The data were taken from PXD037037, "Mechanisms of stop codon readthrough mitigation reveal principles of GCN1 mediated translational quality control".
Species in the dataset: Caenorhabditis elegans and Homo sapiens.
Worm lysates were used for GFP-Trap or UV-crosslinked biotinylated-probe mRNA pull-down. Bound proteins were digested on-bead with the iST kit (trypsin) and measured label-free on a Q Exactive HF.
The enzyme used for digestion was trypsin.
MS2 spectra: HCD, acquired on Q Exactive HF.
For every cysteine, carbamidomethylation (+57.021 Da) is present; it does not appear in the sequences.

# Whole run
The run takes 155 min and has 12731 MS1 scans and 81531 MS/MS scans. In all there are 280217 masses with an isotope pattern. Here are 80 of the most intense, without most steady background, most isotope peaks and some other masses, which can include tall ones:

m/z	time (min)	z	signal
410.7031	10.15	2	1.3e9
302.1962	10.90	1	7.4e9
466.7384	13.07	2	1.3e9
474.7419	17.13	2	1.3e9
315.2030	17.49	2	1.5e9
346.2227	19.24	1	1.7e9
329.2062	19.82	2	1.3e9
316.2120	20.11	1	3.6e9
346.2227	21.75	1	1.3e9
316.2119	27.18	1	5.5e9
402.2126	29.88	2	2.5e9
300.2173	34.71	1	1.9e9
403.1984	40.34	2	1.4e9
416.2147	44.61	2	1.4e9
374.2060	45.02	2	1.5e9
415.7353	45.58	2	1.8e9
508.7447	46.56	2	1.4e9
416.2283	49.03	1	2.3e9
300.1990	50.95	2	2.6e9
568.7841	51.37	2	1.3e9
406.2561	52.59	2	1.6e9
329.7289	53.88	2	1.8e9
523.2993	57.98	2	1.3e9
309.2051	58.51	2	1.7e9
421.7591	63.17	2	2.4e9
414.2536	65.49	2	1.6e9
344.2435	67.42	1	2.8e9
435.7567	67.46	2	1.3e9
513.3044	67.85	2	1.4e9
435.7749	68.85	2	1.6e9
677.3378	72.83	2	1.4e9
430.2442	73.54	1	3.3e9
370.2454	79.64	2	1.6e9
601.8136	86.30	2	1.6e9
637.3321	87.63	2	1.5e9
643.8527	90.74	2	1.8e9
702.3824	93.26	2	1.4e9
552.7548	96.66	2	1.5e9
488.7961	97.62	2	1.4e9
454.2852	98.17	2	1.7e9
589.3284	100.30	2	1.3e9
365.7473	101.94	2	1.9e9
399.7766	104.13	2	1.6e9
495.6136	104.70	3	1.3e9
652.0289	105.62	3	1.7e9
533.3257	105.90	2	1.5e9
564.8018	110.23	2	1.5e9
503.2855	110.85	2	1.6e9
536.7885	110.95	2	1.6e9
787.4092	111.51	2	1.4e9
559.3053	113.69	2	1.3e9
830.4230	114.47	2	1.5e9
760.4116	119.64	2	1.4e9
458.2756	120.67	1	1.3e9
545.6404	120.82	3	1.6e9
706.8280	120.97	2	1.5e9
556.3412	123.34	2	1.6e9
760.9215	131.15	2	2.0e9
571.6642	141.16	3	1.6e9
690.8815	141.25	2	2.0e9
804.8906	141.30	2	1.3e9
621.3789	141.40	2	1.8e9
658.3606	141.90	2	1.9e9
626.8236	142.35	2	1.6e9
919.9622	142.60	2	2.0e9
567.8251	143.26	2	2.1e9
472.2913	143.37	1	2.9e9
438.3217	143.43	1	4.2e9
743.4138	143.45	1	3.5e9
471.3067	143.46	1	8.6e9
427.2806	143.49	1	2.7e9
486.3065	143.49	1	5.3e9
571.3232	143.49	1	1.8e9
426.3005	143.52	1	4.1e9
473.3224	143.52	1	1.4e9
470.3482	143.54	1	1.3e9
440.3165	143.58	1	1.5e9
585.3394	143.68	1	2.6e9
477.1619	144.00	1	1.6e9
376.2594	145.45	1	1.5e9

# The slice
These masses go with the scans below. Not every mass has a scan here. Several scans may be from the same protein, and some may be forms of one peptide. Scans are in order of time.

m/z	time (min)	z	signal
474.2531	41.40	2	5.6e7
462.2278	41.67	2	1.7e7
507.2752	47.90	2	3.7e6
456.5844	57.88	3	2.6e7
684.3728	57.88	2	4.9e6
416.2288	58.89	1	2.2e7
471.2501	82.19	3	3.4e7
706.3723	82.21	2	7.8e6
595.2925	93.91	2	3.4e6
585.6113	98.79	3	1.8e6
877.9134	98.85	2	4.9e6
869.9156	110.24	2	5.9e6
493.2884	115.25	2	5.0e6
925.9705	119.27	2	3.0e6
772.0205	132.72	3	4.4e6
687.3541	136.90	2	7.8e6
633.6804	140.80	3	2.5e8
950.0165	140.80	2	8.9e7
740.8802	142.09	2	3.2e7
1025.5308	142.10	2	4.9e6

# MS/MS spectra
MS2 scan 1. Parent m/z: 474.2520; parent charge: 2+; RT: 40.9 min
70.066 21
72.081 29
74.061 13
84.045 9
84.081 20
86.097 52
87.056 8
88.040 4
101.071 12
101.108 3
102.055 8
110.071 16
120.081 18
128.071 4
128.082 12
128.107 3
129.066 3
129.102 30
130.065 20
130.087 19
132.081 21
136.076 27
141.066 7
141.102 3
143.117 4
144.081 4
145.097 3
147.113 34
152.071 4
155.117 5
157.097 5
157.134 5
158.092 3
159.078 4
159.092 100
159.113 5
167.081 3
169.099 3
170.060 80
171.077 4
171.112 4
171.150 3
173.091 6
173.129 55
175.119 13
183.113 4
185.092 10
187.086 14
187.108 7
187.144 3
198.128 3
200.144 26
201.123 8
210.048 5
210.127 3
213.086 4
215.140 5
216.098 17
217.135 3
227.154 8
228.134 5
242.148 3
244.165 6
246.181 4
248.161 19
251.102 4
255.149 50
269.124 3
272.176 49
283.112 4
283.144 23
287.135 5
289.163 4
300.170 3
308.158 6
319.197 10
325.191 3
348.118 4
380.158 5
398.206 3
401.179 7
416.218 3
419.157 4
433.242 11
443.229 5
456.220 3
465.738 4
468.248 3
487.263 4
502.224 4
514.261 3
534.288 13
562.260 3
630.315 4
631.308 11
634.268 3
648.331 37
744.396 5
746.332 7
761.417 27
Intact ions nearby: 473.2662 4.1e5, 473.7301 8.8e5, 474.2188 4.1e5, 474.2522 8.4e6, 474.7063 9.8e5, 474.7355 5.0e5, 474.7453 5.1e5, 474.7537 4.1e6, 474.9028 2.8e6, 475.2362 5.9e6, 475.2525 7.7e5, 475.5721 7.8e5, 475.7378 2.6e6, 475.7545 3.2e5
Proposed peptides:
1) WLNTNATK	secure
Identified fragments: y1 at 147.113; y2 at 248.161; y3 at 319.197; y4 at 433.242; y5 at 534.288; y6 at 648.331; y7 at 761.417; b2 at 300.170; y1-H2O at 129.102; y1-NH3 at 130.087; y4-NH3 at 416.218; y6-H2O at 630.315; y6-NH3 at 631.308; y7-NH3 at 744.396; a2 at 272.176; prec-NH3++ at 465.738; int(TNA-H2O) at 269.124; int(TNA) at 287.135; int(NTNA) at 401.179; imm. T at 74.061; imm. K-NH3 at 84.081; imm. L/I at 86.097; imm. N at 87.056; imm. K at 101.108; imm. W at 159.092

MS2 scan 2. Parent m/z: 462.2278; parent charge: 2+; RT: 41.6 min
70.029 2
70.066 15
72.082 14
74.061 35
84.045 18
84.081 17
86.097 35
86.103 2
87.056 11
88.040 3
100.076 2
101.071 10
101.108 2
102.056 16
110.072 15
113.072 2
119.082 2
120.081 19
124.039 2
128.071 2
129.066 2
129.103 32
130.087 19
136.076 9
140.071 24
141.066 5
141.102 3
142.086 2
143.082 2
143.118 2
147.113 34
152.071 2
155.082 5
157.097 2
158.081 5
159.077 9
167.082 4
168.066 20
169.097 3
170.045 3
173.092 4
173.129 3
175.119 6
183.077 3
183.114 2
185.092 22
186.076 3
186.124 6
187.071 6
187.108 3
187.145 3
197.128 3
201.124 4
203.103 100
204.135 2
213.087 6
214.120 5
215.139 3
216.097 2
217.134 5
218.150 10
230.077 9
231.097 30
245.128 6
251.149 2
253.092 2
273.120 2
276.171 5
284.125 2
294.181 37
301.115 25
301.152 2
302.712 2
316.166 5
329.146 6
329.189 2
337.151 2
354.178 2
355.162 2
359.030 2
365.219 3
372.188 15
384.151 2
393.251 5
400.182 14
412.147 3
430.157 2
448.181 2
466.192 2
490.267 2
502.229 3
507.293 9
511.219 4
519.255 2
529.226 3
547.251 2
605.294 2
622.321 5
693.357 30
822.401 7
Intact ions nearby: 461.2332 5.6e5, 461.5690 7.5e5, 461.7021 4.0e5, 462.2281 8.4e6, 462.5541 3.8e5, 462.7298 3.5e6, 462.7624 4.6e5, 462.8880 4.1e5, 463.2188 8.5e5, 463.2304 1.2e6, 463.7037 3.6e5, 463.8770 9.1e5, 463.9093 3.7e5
Proposed peptides:
1) TEADNVFK	secure
Identified fragments: y1 at 147.113; y2 at 294.181; y3 at 393.251; y4 at 507.293; y5 at 622.321; y6 at 693.357; y7 at 822.401; b2 at 231.097; y1-H2O at 129.103; y1-NH3 at 130.087; y2-H2O at 276.171; y4-NH3 at 490.267; y5-NH3 at 605.294; b2-H2O at 213.087; b3-H2O at 284.125; a1 at 74.061; a2 at 203.103; int(AD-CO) at 159.077; int(NV-CO) at 186.124; int(AD) at 187.071; int(NV) at 214.120; int(DN) at 230.077; int(ADN) at 301.115; int(DNV) at 329.146; int(ADNV) at 400.182; int(EADN) at 430.157; imm. V at 72.082; imm. E-H2O at 84.045; imm. K-NH3 at 84.081; imm. N at 87.056; imm. D at 88.040; imm. K at 101.108; imm. E at 102.056; imm. F at 120.081

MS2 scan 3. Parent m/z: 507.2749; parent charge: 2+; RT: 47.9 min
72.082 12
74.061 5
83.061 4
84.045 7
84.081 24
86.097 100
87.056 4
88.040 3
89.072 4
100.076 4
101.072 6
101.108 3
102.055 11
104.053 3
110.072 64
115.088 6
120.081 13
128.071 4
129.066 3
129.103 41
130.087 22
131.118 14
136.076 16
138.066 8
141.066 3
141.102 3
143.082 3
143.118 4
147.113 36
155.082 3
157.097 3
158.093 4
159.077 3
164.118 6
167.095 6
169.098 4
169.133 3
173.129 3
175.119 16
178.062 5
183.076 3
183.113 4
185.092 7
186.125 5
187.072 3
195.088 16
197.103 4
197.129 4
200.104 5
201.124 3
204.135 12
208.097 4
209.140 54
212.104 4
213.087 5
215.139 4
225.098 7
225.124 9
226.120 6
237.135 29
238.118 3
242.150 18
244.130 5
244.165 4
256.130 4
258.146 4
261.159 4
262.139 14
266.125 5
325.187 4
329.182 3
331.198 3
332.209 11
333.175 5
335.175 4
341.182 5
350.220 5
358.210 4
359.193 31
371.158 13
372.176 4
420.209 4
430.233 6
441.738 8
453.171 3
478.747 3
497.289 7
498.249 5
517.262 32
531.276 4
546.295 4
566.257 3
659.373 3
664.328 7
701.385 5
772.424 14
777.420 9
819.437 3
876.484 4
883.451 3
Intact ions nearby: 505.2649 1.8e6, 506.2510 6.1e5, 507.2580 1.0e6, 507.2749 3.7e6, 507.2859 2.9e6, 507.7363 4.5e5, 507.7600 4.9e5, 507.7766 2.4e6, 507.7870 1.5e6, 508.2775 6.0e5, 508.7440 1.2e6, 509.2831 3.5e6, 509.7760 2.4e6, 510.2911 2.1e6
Proposed peptides:
1) HVLFPSADK	secure
Identified fragments: y1 at 147.113; y2 at 262.139; y3 at 333.175; y4 at 420.209; y5 at 517.262; y6 at 664.328; y7 at 777.420; y8 at 876.484; b2 at 237.135; b3 at 350.220; b4 at 497.289; y1-H2O at 129.103; y1-NH3 at 130.087; y2-H2O at 244.130; y8-NH3++ at 430.233; b3-H2O at 332.209; a2 at 209.140; int(SA-H2O) at 141.066; int(PS-CO) at 157.097; int(SA) at 159.077; int(PS) at 185.092; int(AD) at 187.072; int(PSA-H2O) at 238.118; int(PSA) at 256.130; int(LF) at 261.159; int(PSAD) at 371.158; imm. V at 72.082; imm. K-NH3 at 84.081; imm. L/I at 86.097; imm. D at 88.040; imm. K at 101.108; imm. H at 110.072; imm. F at 120.081

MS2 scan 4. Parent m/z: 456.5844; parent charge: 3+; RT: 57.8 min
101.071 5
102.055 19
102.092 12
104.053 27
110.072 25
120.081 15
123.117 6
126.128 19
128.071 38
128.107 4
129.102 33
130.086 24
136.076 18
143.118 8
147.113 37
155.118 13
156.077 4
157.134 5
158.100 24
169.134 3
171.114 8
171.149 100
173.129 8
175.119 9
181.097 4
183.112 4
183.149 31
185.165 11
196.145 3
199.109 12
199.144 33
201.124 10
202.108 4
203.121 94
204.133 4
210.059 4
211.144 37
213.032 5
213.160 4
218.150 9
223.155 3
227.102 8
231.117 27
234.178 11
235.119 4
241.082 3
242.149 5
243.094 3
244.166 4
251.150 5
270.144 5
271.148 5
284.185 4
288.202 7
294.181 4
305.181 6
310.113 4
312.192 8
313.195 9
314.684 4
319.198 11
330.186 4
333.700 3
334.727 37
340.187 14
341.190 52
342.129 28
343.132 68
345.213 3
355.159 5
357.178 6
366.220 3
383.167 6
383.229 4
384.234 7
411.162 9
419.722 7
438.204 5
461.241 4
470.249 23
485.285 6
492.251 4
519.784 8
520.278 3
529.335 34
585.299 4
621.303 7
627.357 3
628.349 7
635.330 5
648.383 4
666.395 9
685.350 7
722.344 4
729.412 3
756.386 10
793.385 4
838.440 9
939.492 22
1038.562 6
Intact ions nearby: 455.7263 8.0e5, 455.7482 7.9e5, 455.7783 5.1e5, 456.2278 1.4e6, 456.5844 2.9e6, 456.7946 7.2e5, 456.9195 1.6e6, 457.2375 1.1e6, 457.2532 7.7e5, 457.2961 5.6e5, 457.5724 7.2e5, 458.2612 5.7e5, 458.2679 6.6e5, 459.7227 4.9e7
Proposed peptides:
1) VVMVTGDHPITAK	secure
Identified fragments: y1 at 147.113; y2 at 218.150; y3 at 319.198; y5 at 529.335; y6 at 666.395; y6++ at 333.700; y8 at 838.440; y8++ at 419.722; y9 at 939.492; y9++ at 470.249; y10 at 1038.562; y10++ at 519.784; y11++ at 585.299; b2 at 199.144; b3 at 330.186; y1-H2O at 129.102; y1-NH3 at 130.086; y2-NH3 at 201.124; y6-H2O at 648.383; y9-H2O++ at 461.241; a2 at 171.149; int(PIT-H2O) at 294.181; int(GDH) at 310.113; int(PIT) at 312.192; int(PITA) at 383.229; int(TGDH) at 411.162; imm. M at 104.053; imm. H at 110.072

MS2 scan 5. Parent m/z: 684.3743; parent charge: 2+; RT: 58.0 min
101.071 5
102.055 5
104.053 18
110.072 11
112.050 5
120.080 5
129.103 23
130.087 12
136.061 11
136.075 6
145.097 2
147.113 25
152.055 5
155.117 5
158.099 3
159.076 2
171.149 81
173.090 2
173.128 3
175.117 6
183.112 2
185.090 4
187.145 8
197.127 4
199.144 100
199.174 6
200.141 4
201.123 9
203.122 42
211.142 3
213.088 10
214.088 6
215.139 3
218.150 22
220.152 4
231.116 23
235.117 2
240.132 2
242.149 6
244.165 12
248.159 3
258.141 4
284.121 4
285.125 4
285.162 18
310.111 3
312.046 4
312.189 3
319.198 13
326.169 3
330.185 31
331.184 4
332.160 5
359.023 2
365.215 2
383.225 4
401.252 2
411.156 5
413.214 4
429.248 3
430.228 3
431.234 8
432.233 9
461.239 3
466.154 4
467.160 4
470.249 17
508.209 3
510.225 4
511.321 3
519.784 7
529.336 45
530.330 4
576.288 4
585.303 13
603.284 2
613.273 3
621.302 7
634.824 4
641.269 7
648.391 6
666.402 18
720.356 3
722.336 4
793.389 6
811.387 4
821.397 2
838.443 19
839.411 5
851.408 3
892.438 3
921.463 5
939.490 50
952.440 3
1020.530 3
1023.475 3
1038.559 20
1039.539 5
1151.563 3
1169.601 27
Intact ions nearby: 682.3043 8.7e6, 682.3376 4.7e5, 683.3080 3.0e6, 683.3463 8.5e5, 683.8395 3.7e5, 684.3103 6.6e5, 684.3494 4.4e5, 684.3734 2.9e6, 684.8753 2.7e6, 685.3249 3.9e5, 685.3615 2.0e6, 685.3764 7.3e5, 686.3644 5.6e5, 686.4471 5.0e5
Same neutral mass as scan 4, at another charge and at about the same time. Shared peaks include scan 4's y3, y5, y8, y9, y9++, y10, y10++ and y11++.
Proposed peptides:
1) VVMVTGDHPITAK	secure
Identified fragments: y1 at 147.113; y2 at 218.150; y3 at 319.198; y5 at 529.336; y8 at 838.443; y9 at 939.490; y9++ at 470.249; y10 at 1038.559; y10++ at 519.784; y11 at 1169.601; y11++ at 585.303; b2 at 199.144; b3 at 330.185; b8 at 839.411; y1-H2O at 129.103; y1-NH3 at 130.087; y2-H2O at 200.141; y2-NH3 at 201.123; y5-H2O at 511.321; y9-H2O++ at 461.239; b8-H2O at 821.397; a2 at 171.149; int(TA-CO) at 145.097; int(TG) at 159.076; int(TA) at 173.090; int(IT-CO) at 187.145; int(IT-H2O) at 197.127; int(VM-CO) at 203.122; int(PI) at 211.142; int(IT) at 215.139; int(VM) at 231.116; int(VMVT) at 431.234; imm. M at 104.053; imm. H at 110.072

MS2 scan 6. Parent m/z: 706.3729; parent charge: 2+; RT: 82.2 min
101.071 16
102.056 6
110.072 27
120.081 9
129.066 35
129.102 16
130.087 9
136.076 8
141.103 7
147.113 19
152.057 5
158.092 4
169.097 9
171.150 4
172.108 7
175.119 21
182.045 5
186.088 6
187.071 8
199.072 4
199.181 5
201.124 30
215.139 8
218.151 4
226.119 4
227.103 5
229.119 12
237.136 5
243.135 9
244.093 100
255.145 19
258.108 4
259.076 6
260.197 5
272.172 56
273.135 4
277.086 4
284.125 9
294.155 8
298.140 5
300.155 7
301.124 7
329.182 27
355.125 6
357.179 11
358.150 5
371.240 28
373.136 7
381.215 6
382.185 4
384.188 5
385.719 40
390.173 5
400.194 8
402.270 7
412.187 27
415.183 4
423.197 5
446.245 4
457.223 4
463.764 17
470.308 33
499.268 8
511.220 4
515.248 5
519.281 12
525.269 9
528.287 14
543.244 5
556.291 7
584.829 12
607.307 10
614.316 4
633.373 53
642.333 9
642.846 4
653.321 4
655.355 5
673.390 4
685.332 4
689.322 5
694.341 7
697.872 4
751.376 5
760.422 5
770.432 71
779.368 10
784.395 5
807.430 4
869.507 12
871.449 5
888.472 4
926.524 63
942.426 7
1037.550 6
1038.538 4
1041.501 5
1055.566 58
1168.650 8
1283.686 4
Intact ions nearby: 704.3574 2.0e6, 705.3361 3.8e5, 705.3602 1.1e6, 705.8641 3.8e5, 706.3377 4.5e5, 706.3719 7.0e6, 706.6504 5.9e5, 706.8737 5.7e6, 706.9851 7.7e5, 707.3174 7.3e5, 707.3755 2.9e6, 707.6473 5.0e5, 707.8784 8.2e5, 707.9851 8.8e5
Proposed peptides:
1) GADIEGVHYVVPR	secure
Identified fragments: y1 at 175.119; y2 at 272.172; y3 at 371.240; y4 at 470.308; y5 at 633.373; y6 at 770.432; y6++ at 385.719; y7 at 869.507; y8 at 926.524; y8++ at 463.764; y9 at 1055.566; y9++ at 528.287; y10 at 1168.650; y10++ at 584.829; y11 at 1283.686; b2 at 129.066; b3 at 244.093; b4 at 357.179; b6 at 543.244; b8 at 779.368; b9 at 942.426; b10 at 1041.501; y1-NH3 at 158.092; y2-NH3 at 255.145; y9-H2O at 1037.550; y9-NH3 at 1038.538; y9-H2O++ at 519.281; a2 at 101.071; a4 at 329.182; a6 at 515.248; a8 at 751.376; int(AD) at 187.071; int(DI-CO) at 201.124; int(IE-CO) at 215.139; int(DI) at 229.119; int(VH) at 237.136; int(IE) at 243.135; int(GVH) at 294.155; int(ADI) at 300.155; int(DIEG) at 415.183; int(EGVH) at 423.197; int(GVHY) at 457.223; int(VHYV) at 499.268; imm. E at 102.056; imm. H at 110.072; imm. Y at 136.076

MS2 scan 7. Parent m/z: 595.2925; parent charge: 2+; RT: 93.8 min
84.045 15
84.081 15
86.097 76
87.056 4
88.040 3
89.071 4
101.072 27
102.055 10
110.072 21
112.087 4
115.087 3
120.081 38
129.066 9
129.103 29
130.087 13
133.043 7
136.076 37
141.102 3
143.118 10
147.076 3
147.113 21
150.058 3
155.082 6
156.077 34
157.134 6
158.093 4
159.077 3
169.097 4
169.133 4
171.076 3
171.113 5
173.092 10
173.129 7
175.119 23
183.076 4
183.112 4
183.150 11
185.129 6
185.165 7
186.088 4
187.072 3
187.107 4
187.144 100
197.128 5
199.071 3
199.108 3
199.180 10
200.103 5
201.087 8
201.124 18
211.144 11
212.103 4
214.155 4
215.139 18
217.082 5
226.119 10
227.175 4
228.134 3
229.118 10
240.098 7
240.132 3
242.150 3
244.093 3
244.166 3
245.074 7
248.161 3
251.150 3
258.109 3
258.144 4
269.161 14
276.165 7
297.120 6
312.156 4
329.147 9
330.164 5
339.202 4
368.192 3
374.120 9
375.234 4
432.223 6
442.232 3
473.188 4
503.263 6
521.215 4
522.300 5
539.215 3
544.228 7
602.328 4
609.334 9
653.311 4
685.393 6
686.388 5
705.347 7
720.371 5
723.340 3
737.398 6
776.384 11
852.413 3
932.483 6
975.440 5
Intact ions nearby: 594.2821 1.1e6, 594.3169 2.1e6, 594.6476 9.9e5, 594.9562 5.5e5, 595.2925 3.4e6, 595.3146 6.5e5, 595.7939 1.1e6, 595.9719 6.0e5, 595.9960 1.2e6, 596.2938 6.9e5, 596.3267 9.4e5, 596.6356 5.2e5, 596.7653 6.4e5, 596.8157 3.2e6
Proposed peptides:
1) TLDEEVAYLH	probable
Identified fragments: y1 at 156.077; y2 at 269.161; y3 at 432.223; y4 at 503.263; y5 at 602.328; y8 at 975.440; b2 at 215.139; b3 at 330.164; y2-H2O at 251.150; b2-H2O at 197.128; b3-H2O at 312.156; a2 at 187.144; int(DEE) at 374.120; int(DEEV) at 473.188; imm. E-H2O at 84.045; imm. L/I at 86.097; imm. D at 88.040; imm. E at 102.055; imm. H at 110.072; imm. Y at 136.076

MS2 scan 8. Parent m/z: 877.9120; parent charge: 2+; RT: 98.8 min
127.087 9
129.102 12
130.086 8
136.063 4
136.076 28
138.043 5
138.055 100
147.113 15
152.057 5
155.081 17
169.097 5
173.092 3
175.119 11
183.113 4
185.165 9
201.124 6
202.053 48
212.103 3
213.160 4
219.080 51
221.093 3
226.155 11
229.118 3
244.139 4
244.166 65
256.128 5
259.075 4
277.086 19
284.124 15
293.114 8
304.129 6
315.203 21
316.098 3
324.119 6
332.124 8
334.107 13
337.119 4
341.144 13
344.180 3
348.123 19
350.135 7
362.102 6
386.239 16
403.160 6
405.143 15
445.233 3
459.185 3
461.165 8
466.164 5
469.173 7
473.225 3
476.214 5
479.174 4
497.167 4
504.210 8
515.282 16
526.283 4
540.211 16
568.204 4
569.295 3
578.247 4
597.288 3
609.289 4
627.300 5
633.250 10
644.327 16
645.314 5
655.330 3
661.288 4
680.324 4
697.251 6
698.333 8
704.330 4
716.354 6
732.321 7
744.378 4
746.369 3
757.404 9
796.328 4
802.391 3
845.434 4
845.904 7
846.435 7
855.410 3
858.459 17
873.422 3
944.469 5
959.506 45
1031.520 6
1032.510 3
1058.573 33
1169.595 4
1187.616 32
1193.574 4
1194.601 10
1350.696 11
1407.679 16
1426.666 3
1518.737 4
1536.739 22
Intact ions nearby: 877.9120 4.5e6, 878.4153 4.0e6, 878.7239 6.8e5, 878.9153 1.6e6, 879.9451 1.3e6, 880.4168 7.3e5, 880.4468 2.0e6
Proposed peptides:
1) AM(ox)EGYEVTTLEEAAPK	secure
Identified fragments: y1 at 147.113; y2 at 244.166; y3 at 315.203; y4 at 386.239; y5 at 515.282; y6 at 644.327; y7 at 757.404; y8 at 858.459; y9 at 959.506; y10 at 1058.573; y11 at 1187.616; y14 at 1536.739; b2 at 219.080; b3 at 348.123; b4 at 405.143; b5 at 568.204; b6 at 697.251; y1-H2O at 129.102; y1-NH3 at 130.086; y2-H2O at 226.155; y6-NH3 at 627.300; y11-H2O at 1169.595; y14-H2O at 1518.737; b2-CH4SO at 155.081; b3-CH4SO at 284.124; b4-CH4SO at 341.144; b5-CH4SO at 504.210; b6-CH4SO at 633.250; b7-CH4SO at 732.321; a5 at 540.211; int(AP) at 169.097; int(VT-H2O) at 183.113; int(VT) at 201.124; int(GY) at 221.093; int(EV) at 229.118; int(M(ox)E-H2O) at 259.075; int(M(ox)E) at 277.086; int(YE) at 293.114; int(M(ox)EG-H2O) at 316.098; int(EGY-H2O) at 332.124; int(M(ox)EG) at 334.107; int(TLE) at 344.180; int(EGY) at 350.135; int(TTLE) at 445.233; int(TLEE) at 473.225; int(M(ox)EGY) at 497.167; imm. Y at 136.076

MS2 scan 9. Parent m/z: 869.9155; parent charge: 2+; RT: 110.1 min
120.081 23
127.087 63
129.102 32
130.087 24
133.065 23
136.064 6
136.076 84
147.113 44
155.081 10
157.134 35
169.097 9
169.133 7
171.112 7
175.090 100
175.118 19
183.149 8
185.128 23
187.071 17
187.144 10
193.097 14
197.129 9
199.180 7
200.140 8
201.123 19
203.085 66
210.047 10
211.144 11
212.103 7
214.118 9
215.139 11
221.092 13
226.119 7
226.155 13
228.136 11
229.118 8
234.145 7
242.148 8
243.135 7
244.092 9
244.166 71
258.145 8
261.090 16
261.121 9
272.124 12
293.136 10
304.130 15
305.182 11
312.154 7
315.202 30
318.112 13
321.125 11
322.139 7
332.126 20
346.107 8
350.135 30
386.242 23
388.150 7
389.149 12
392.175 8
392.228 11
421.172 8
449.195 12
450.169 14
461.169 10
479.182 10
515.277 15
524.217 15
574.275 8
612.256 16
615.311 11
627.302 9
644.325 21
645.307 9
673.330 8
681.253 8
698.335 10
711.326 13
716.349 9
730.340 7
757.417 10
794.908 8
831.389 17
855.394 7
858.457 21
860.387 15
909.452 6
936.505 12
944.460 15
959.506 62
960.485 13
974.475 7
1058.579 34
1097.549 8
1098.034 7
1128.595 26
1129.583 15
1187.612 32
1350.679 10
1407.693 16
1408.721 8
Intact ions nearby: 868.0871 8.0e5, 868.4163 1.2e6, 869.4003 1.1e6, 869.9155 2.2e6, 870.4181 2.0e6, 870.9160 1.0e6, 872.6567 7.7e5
Relative to scan 8, the neutral mass is about 15.99 Da lighter. Shared peaks include scan 8's y4, y5, y6, y7, y8, y9, y10 and y11. Shifted by that mass: scan 8's b2 to 203.085, b3 to 332.126, b4 to 389.149, b6 to 681.253.
Proposed peptides:
1) AMEGYEVTTLEEAAPK	secure
Identified fragments: y1 at 147.113; y2 at 244.166; y3 at 315.202; y4 at 386.242; y5 at 515.277; y6 at 644.325; y7 at 757.417; y8 at 858.457; y9 at 959.506; y10 at 1058.579; y11 at 1187.612; y12 at 1350.679; y13 at 1407.693; b2 at 203.085; b3 at 332.126; b4 at 389.149; b6 at 681.253; y1-H2O at 129.102; y1-NH3 at 130.087; y2-H2O at 226.155; y6-NH3 at 627.302; a2 at 175.090; a3 at 304.130; int(AP) at 169.097; int(EG) at 187.071; int(TL-CO) at 187.144; int(GY-CO) at 193.097; int(TL-H2O) at 197.129; int(VT) at 201.123; int(TL) at 215.139; int(GY) at 221.092; int(EV) at 229.118; int(LE) at 243.135; int(ME) at 261.090; int(EAA) at 272.124; int(MEG) at 318.112; int(EGY) at 350.135; imm. Y at 136.076

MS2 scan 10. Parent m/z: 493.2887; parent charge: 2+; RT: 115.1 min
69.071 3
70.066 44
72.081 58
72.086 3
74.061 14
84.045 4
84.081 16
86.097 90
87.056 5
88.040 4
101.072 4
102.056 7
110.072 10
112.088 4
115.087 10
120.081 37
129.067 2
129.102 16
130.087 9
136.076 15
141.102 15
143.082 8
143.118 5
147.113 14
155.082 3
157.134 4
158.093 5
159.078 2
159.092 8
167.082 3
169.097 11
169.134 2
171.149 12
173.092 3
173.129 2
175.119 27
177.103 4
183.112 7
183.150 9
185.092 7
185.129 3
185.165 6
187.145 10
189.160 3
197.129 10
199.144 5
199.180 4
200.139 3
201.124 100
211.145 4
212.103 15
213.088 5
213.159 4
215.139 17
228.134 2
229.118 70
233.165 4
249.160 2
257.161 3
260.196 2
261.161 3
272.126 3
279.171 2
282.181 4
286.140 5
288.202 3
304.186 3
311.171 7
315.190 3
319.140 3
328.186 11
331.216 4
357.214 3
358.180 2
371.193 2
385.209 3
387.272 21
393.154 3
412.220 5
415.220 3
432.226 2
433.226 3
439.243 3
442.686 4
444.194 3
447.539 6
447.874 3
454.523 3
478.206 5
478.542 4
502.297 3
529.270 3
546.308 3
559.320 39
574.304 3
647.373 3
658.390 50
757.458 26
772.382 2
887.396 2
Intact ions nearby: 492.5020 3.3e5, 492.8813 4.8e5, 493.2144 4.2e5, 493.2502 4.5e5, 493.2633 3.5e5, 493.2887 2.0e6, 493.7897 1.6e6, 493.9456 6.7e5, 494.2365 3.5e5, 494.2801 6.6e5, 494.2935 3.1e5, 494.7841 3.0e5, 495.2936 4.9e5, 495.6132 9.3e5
Proposed peptides:
1) DLVVGDLVR	secure
Identified fragments: y1 at 175.119; y3 at 387.272; y4 at 502.297; y5 at 559.320; y6 at 658.390; y7 at 757.458; b2 at 229.118; b3 at 328.186; y1-NH3 at 158.093; y2-NH3 at 257.161; a1 at 88.040; a2 at 201.124; int(VV-CO) at 171.149; int(LV-CO) at 185.165; int(VV) at 199.144; int(LV) at 213.159; int(VGD) at 272.126; int(GDL) at 286.140; int(VVGD) at 371.193; int(VGDL) at 385.209; imm. V at 72.081; imm. L/I at 86.097; imm. R-NH3 at 112.088

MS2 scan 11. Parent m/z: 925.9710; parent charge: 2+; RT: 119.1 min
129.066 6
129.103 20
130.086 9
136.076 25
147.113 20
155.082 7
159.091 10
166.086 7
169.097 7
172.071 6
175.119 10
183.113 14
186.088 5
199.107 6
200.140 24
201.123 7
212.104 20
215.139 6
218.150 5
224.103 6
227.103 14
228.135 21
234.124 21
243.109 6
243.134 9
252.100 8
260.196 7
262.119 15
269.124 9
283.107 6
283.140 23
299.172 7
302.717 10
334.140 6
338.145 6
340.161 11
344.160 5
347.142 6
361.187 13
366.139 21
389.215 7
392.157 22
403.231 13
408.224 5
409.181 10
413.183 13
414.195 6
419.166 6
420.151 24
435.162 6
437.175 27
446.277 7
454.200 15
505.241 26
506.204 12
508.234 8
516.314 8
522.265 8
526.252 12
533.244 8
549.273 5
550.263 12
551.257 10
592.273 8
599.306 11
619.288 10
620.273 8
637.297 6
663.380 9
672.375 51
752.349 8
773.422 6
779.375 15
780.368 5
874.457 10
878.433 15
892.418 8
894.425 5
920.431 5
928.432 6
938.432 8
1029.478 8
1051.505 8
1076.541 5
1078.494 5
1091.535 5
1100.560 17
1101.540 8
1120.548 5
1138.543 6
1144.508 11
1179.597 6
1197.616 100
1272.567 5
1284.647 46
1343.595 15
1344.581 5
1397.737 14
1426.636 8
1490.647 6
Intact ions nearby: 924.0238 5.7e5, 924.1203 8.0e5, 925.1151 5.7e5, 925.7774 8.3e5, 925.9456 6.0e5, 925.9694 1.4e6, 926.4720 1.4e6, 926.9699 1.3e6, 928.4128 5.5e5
Proposed peptides:
1) NGPNALSPPETTPEWIK	secure
Identified fragments: y1 at 147.113; y2 at 260.196; y3 at 446.277; y5 at 672.375; y6 at 773.422; y7 at 874.457; y9 at 1100.560; y10 at 1197.616; y10++ at 599.306; y11 at 1284.647; y12 at 1397.737; b2 at 172.071; b3 at 269.124; b5 at 454.200; y1-H2O at 129.103; y1-NH3 at 130.086; y10-H2O at 1179.597; b3-NH3 at 252.100; b4-NH3 at 366.139; b5-NH3 at 437.175; b6-H2O at 549.273; b6-NH3 at 550.263; b7-NH3 at 637.297; int(PNA) at 283.140; int(NAL) at 299.172; int(GPNA) at 340.161; int(PEW) at 413.183; int(PPETT) at 526.252; imm. W at 159.091

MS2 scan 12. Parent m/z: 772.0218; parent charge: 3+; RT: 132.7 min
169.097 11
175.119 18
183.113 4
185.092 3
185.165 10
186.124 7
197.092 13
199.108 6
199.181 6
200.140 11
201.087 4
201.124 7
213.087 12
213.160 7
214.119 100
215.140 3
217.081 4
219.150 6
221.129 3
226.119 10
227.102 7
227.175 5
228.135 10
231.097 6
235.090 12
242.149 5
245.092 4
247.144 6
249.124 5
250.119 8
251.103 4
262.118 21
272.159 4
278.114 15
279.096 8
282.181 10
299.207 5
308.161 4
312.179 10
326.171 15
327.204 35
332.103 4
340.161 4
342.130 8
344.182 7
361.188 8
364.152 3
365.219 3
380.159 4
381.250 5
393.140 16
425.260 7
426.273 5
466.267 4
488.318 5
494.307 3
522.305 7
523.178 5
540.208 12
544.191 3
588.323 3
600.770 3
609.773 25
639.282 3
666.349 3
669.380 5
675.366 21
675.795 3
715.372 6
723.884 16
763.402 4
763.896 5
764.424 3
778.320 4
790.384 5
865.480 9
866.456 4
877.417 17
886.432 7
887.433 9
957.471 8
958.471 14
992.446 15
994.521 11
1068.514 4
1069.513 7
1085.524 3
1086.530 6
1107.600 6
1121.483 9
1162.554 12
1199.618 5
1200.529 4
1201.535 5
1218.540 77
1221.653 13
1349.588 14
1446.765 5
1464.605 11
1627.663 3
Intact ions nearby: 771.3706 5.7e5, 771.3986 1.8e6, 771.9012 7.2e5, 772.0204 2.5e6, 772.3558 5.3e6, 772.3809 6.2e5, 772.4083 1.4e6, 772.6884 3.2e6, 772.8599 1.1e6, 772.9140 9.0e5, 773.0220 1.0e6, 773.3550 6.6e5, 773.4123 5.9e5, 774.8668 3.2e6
Proposed peptides:
1) VNIVFNYDMPEDSDSYLHR	secure
Identified fragments: y1 at 175.119; y2 at 312.179; y3 at 425.260; y4 at 588.323; y5 at 675.366; y6 at 790.384; y7 at 877.417; y8 at 992.446; y9 at 1121.483; y10 at 1218.540; y10++ at 609.773; y11 at 1349.588; y12 at 1464.605; y13 at 1627.663; b2 at 214.119; b3 at 327.204; b4 at 426.273; y10-H2O at 1200.529; y10-NH3 at 1201.535; y10-H2O++ at 600.770; b2-NH3 at 197.092; b6-H2O at 669.380; a2 at 186.124; a3 at 299.207; int(IV-CO) at 185.165; int(PE-CO) at 199.108; int(NI-CO) at 200.140; int(IV) at 213.160; int(VF-CO) at 219.150; int(PE) at 227.102; int(NI) at 228.135; int(VF) at 247.144; int(NY-CO) at 250.119; int(SY) at 251.103; int(FN) at 262.118; int(NY) at 278.114; int(YD) at 279.096; int(PED) at 342.130; int(VFN) at 361.188; int(NYD) at 393.140; int(FNYD) at 540.208; int(PEDSD) at 544.191

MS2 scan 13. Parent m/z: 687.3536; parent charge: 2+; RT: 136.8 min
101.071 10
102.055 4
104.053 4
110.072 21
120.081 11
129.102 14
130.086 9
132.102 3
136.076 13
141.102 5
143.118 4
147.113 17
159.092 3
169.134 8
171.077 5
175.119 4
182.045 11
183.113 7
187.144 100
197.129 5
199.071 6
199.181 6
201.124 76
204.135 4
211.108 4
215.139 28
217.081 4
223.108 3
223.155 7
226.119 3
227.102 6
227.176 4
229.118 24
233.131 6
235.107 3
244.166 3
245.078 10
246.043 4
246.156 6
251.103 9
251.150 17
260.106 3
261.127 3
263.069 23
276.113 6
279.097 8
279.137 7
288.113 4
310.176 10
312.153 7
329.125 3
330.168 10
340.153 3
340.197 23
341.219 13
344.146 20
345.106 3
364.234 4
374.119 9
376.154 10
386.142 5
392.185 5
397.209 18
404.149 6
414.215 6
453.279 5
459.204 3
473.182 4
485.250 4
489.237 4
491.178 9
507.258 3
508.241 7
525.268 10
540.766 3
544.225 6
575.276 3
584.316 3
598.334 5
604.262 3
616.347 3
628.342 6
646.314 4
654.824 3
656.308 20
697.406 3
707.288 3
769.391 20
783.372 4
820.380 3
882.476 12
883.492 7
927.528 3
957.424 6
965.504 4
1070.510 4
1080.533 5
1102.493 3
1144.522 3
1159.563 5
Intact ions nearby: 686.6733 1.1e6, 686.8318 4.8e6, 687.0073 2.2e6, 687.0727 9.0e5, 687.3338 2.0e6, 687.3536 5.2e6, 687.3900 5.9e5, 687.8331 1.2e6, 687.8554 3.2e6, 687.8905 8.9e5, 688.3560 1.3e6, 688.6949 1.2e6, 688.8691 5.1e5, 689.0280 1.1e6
Against scan 7, this peptide measures about 184.12 Da heavier. Shared peaks include scan 7's b2 and b3. Moved by the same mass: scan 7's y1 to 340.197 (y3 here), y2 to 453.279 (y4 here), y3 to 616.347 (y5 here), y8 to 1159.563 (y10 here).
Proposed peptides:
1) TLDEEVAYLHLA	favoured
Identified fragments: y3 at 340.197; y4 at 453.279; y5 at 616.347; y10 at 1159.563; b2 at 215.139; b3 at 330.168; b4 at 459.204; b2-H2O at 197.129; b3-H2O at 312.153; a2 at 187.144; int(LHL) at 364.234; int(DEE) at 374.119; int(YLH) at 414.215; int(AYLH) at 485.250; imm. E at 102.055; imm. H at 110.072; imm. Y at 136.076

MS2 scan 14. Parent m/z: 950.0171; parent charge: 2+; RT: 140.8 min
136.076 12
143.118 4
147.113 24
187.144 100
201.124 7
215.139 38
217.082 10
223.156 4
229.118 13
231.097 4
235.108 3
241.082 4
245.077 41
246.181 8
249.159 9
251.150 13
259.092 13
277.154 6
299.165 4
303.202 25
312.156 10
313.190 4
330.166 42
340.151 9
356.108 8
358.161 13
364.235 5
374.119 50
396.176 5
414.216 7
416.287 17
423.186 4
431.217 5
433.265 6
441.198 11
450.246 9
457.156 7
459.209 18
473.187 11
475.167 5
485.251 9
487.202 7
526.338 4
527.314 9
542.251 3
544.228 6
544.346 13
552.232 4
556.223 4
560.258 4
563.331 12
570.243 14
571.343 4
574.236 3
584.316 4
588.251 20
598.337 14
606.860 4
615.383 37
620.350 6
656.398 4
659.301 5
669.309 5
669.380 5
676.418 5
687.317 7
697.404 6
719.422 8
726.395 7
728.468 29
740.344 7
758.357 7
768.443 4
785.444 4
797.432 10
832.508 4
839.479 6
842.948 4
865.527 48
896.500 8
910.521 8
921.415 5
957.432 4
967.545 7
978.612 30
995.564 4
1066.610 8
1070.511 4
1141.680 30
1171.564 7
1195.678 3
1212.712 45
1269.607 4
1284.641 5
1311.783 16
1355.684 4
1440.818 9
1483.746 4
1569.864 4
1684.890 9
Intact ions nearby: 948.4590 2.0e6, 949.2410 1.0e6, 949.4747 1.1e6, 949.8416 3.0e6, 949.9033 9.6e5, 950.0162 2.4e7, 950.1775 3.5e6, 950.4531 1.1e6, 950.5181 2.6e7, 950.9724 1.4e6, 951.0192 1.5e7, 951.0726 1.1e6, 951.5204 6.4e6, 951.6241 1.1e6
Compared with scan 7, the neutral mass is about 709.45 Da heavier. Shared peaks include scan 7's b2 and b3. Shifted by that mass: that scan's y1 to 865.527 (y8 here), y2 to 978.612 (y9 here), y3 to 1141.680 (y10 here), y4 to 1212.712 (y11 here), y5 to 1311.783 (y12 here).
Proposed peptides:
1) TLDEEVAYLHLAQLGVK	secure
Identified fragments: y1 at 147.113; y2 at 246.181; y3 at 303.202; y4 at 416.287; y5 at 544.346; y6 at 615.383; y7 at 728.468; y8 at 865.527; y8++ at 433.265; y9 at 978.612; y10 at 1141.680; y10++ at 571.343; y11 at 1212.712; y11++ at 606.860; y12 at 1311.783; y12++ at 656.398; y13 at 1440.818; y14 at 1569.864; y15 at 1684.890; y15++ at 842.948; b2 at 215.139; b3 at 330.166; b4 at 459.209; b5 at 588.251; b6 at 687.317; b7 at 758.357; b8 at 921.415; b10 at 1171.564; b11 at 1284.641; b12 at 1355.684; b13 at 1483.746; y5-NH3 at 527.314; y11-NH3 at 1195.678; b3-H2O at 312.156; b4-H2O at 441.198; b5-H2O at 570.243; b6-H2O at 669.309; b7-H2O at 740.344; a2 at 187.144; a4 at 431.217; a5 at 560.258; int(LD-CO) at 201.124; int(DE-CO) at 217.082; int(LH-CO) at 223.156; int(LD) at 229.118; int(EE-CO) at 231.097; int(AY) at 235.108; int(EE-H2O) at 241.082; int(DE) at 245.077; int(YL-CO) at 249.159; int(LH) at 251.150; int(EE) at 259.092; int(YL) at 277.154; int(LDE-H2O) at 340.151; int(DEE-H2O) at 356.108; int(LDE) at 358.161; int(LHL) at 364.235; int(DEE) at 374.119; int(YLH) at 414.216; int(HLAQ) at 450.246; int(DEEV) at 473.187; int(AYLH) at 485.251; int(LDEE) at 487.202; imm. Y at 136.076

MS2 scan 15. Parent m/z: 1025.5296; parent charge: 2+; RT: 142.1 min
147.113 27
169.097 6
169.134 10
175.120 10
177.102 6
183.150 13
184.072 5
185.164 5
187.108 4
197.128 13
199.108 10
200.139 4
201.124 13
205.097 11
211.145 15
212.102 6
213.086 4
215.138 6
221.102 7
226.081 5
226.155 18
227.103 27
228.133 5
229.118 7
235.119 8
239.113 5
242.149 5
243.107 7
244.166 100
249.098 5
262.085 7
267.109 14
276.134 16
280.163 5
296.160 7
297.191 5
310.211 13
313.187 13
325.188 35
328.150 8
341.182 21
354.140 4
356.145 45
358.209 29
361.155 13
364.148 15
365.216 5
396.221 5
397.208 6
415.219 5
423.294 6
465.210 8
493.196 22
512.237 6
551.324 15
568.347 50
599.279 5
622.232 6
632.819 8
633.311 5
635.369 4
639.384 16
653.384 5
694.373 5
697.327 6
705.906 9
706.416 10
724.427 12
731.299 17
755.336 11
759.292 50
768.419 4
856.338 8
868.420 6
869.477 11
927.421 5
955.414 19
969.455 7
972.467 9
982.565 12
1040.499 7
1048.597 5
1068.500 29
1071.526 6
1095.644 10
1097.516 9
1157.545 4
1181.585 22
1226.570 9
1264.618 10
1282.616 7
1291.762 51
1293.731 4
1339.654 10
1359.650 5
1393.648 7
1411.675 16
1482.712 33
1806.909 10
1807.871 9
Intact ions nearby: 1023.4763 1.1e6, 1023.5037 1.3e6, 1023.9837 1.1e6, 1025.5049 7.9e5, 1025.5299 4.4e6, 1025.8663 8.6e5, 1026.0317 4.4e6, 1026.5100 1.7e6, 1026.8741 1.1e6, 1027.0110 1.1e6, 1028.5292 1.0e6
Proposed peptides:
1) LQDLSVDPLLAEFSDVCK as its M+1 isotope	uncertain
Identified fragments: y1 at 147.113; y6 at 755.336; y8 at 955.414; y9 at 1068.500; y10 at 1181.585; y16 at 1807.871; b2 at 242.149

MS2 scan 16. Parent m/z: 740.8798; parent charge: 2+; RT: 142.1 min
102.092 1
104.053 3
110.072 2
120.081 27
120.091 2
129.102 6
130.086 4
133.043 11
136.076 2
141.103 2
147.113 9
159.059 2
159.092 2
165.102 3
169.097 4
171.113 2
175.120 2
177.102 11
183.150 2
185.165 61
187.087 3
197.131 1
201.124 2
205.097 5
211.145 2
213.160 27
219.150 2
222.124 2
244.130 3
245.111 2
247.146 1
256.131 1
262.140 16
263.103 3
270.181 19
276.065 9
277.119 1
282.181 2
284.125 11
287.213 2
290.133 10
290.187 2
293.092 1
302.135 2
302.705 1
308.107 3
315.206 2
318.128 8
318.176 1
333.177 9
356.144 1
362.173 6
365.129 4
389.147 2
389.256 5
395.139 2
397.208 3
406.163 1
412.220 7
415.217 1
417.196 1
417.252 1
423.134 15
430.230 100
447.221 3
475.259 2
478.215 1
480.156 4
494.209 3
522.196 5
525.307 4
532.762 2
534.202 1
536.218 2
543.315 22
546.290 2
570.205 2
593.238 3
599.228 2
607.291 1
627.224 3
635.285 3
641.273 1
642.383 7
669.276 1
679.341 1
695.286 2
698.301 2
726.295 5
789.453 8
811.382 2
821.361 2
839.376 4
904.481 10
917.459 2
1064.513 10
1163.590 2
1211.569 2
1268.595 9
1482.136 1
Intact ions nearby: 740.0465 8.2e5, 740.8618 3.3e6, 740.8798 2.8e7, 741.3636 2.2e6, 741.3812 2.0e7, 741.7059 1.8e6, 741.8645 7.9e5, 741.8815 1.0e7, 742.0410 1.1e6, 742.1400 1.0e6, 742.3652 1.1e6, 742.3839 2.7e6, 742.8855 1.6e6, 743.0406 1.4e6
Proposed peptides:
1) VLGFCDFVLPADK	secure
Identified fragments: y1 at 147.113; y2 at 262.140; y3 at 333.177; y4 at 430.230; y5 at 543.315; y6 at 642.383; y7 at 789.453; y8 at 904.481; y9 at 1064.513; y9++ at 532.762; y10 at 1211.569; y11 at 1268.595; b2 at 213.160; b3 at 270.181; b4 at 417.252; b7 at 839.376; y1-H2O at 129.102; y1-NH3 at 130.086; y2-H2O at 244.130; y2-NH3 at 245.111; y4-H2O at 412.220; y5-H2O at 525.307; b7-H2O at 821.361; a2 at 185.165; a4 at 389.256; a7 at 811.382; int(PA-CO) at 141.103; int(PA) at 169.097; int(LG) at 171.113; int(GF-CO) at 177.102; int(LP-CO) at 183.150; int(GF) at 205.097; int(LP) at 211.145; int(FV-CO) at 219.150; int(FV) at 247.146; int(DF) at 263.103; int(CD) at 276.065; int(LPA) at 282.181; int(PAD) at 284.125; int(FC) at 308.107; int(DFV) at 362.173; int(GFC) at 365.129; int(LPAD) at 397.208; int(FCD) at 423.134; int(DFVL) at 475.259; int(LGFC) at 478.215; int(GFCD) at 480.156; int(FCDF) at 570.205; imm. F at 120.081; imm. C(cam) at 133.043

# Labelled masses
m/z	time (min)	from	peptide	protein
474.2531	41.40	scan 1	WLNTNATK	ahcy-1
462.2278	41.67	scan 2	TEADNVFK	pfn-1
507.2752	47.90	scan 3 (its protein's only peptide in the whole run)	HVLFPSADK	Activin_recp domain-containing protein (A0A7R9SUM3) (rests on one peptide)
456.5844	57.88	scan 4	VVMVTGDHPITAK	eat-6
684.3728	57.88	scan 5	VVMVTGDHPITAK	eat-6
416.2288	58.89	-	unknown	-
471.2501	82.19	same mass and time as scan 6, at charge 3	GADIEGVHYVVPR	pfn-1
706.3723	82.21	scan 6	GADIEGVHYVVPR	pfn-1
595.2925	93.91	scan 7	TLDEEVAYLH	ahcy-1
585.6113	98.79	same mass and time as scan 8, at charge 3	AM(ox)EGYEVTTLEEAAPK	ahcy-1
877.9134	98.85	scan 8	AM(ox)EGYEVTTLEEAAPK	ahcy-1
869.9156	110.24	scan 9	AMEGYEVTTLEEAAPK	ahcy-1
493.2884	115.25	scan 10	DLVVGDLVR	a variant or close relative of eat-6
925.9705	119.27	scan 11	NGPNALSPPETTPEWIK	eat-6
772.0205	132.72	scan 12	VNIVFNYDMPEDSDSYLHR	hel-1
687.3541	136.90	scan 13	TLDEEVAYLHLA (uncertain)	ahcy-1, if the peptide is right
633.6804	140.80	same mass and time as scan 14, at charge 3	TLDEEVAYLHLAQLGVK	ahcy-1
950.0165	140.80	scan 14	TLDEEVAYLHLAQLGVK	ahcy-1
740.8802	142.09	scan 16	VLGFCDFVLPADK	eat-6
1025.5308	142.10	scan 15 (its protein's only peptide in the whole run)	LQDLSVDPLLAEFSDVCK as its M+1 isotope (uncertain)	F13H10.3, if the peptide is right (rests on one peptide)

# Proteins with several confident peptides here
- Scans 1, 7, 8, 9 and 14: 4 peptides of Adenosylhomocysteinase (ahcy-1, P27604). These scans cover residues 255-270, 312-319 and 394-410 of its 437 residues. Scan 13 may belong here too.
- Scans 2 and 6: 2 peptides of Profilin-1 (pfn-1, Q9XW16). These scans cover residues 35-42 and 65-77 of its 132 residues.
- Scans 4, 5, 10, 11 and 16: 4 peptides of Sodium/potassium-transporting ATPase subunit alpha (eat-6, P90735) or of its close relatives.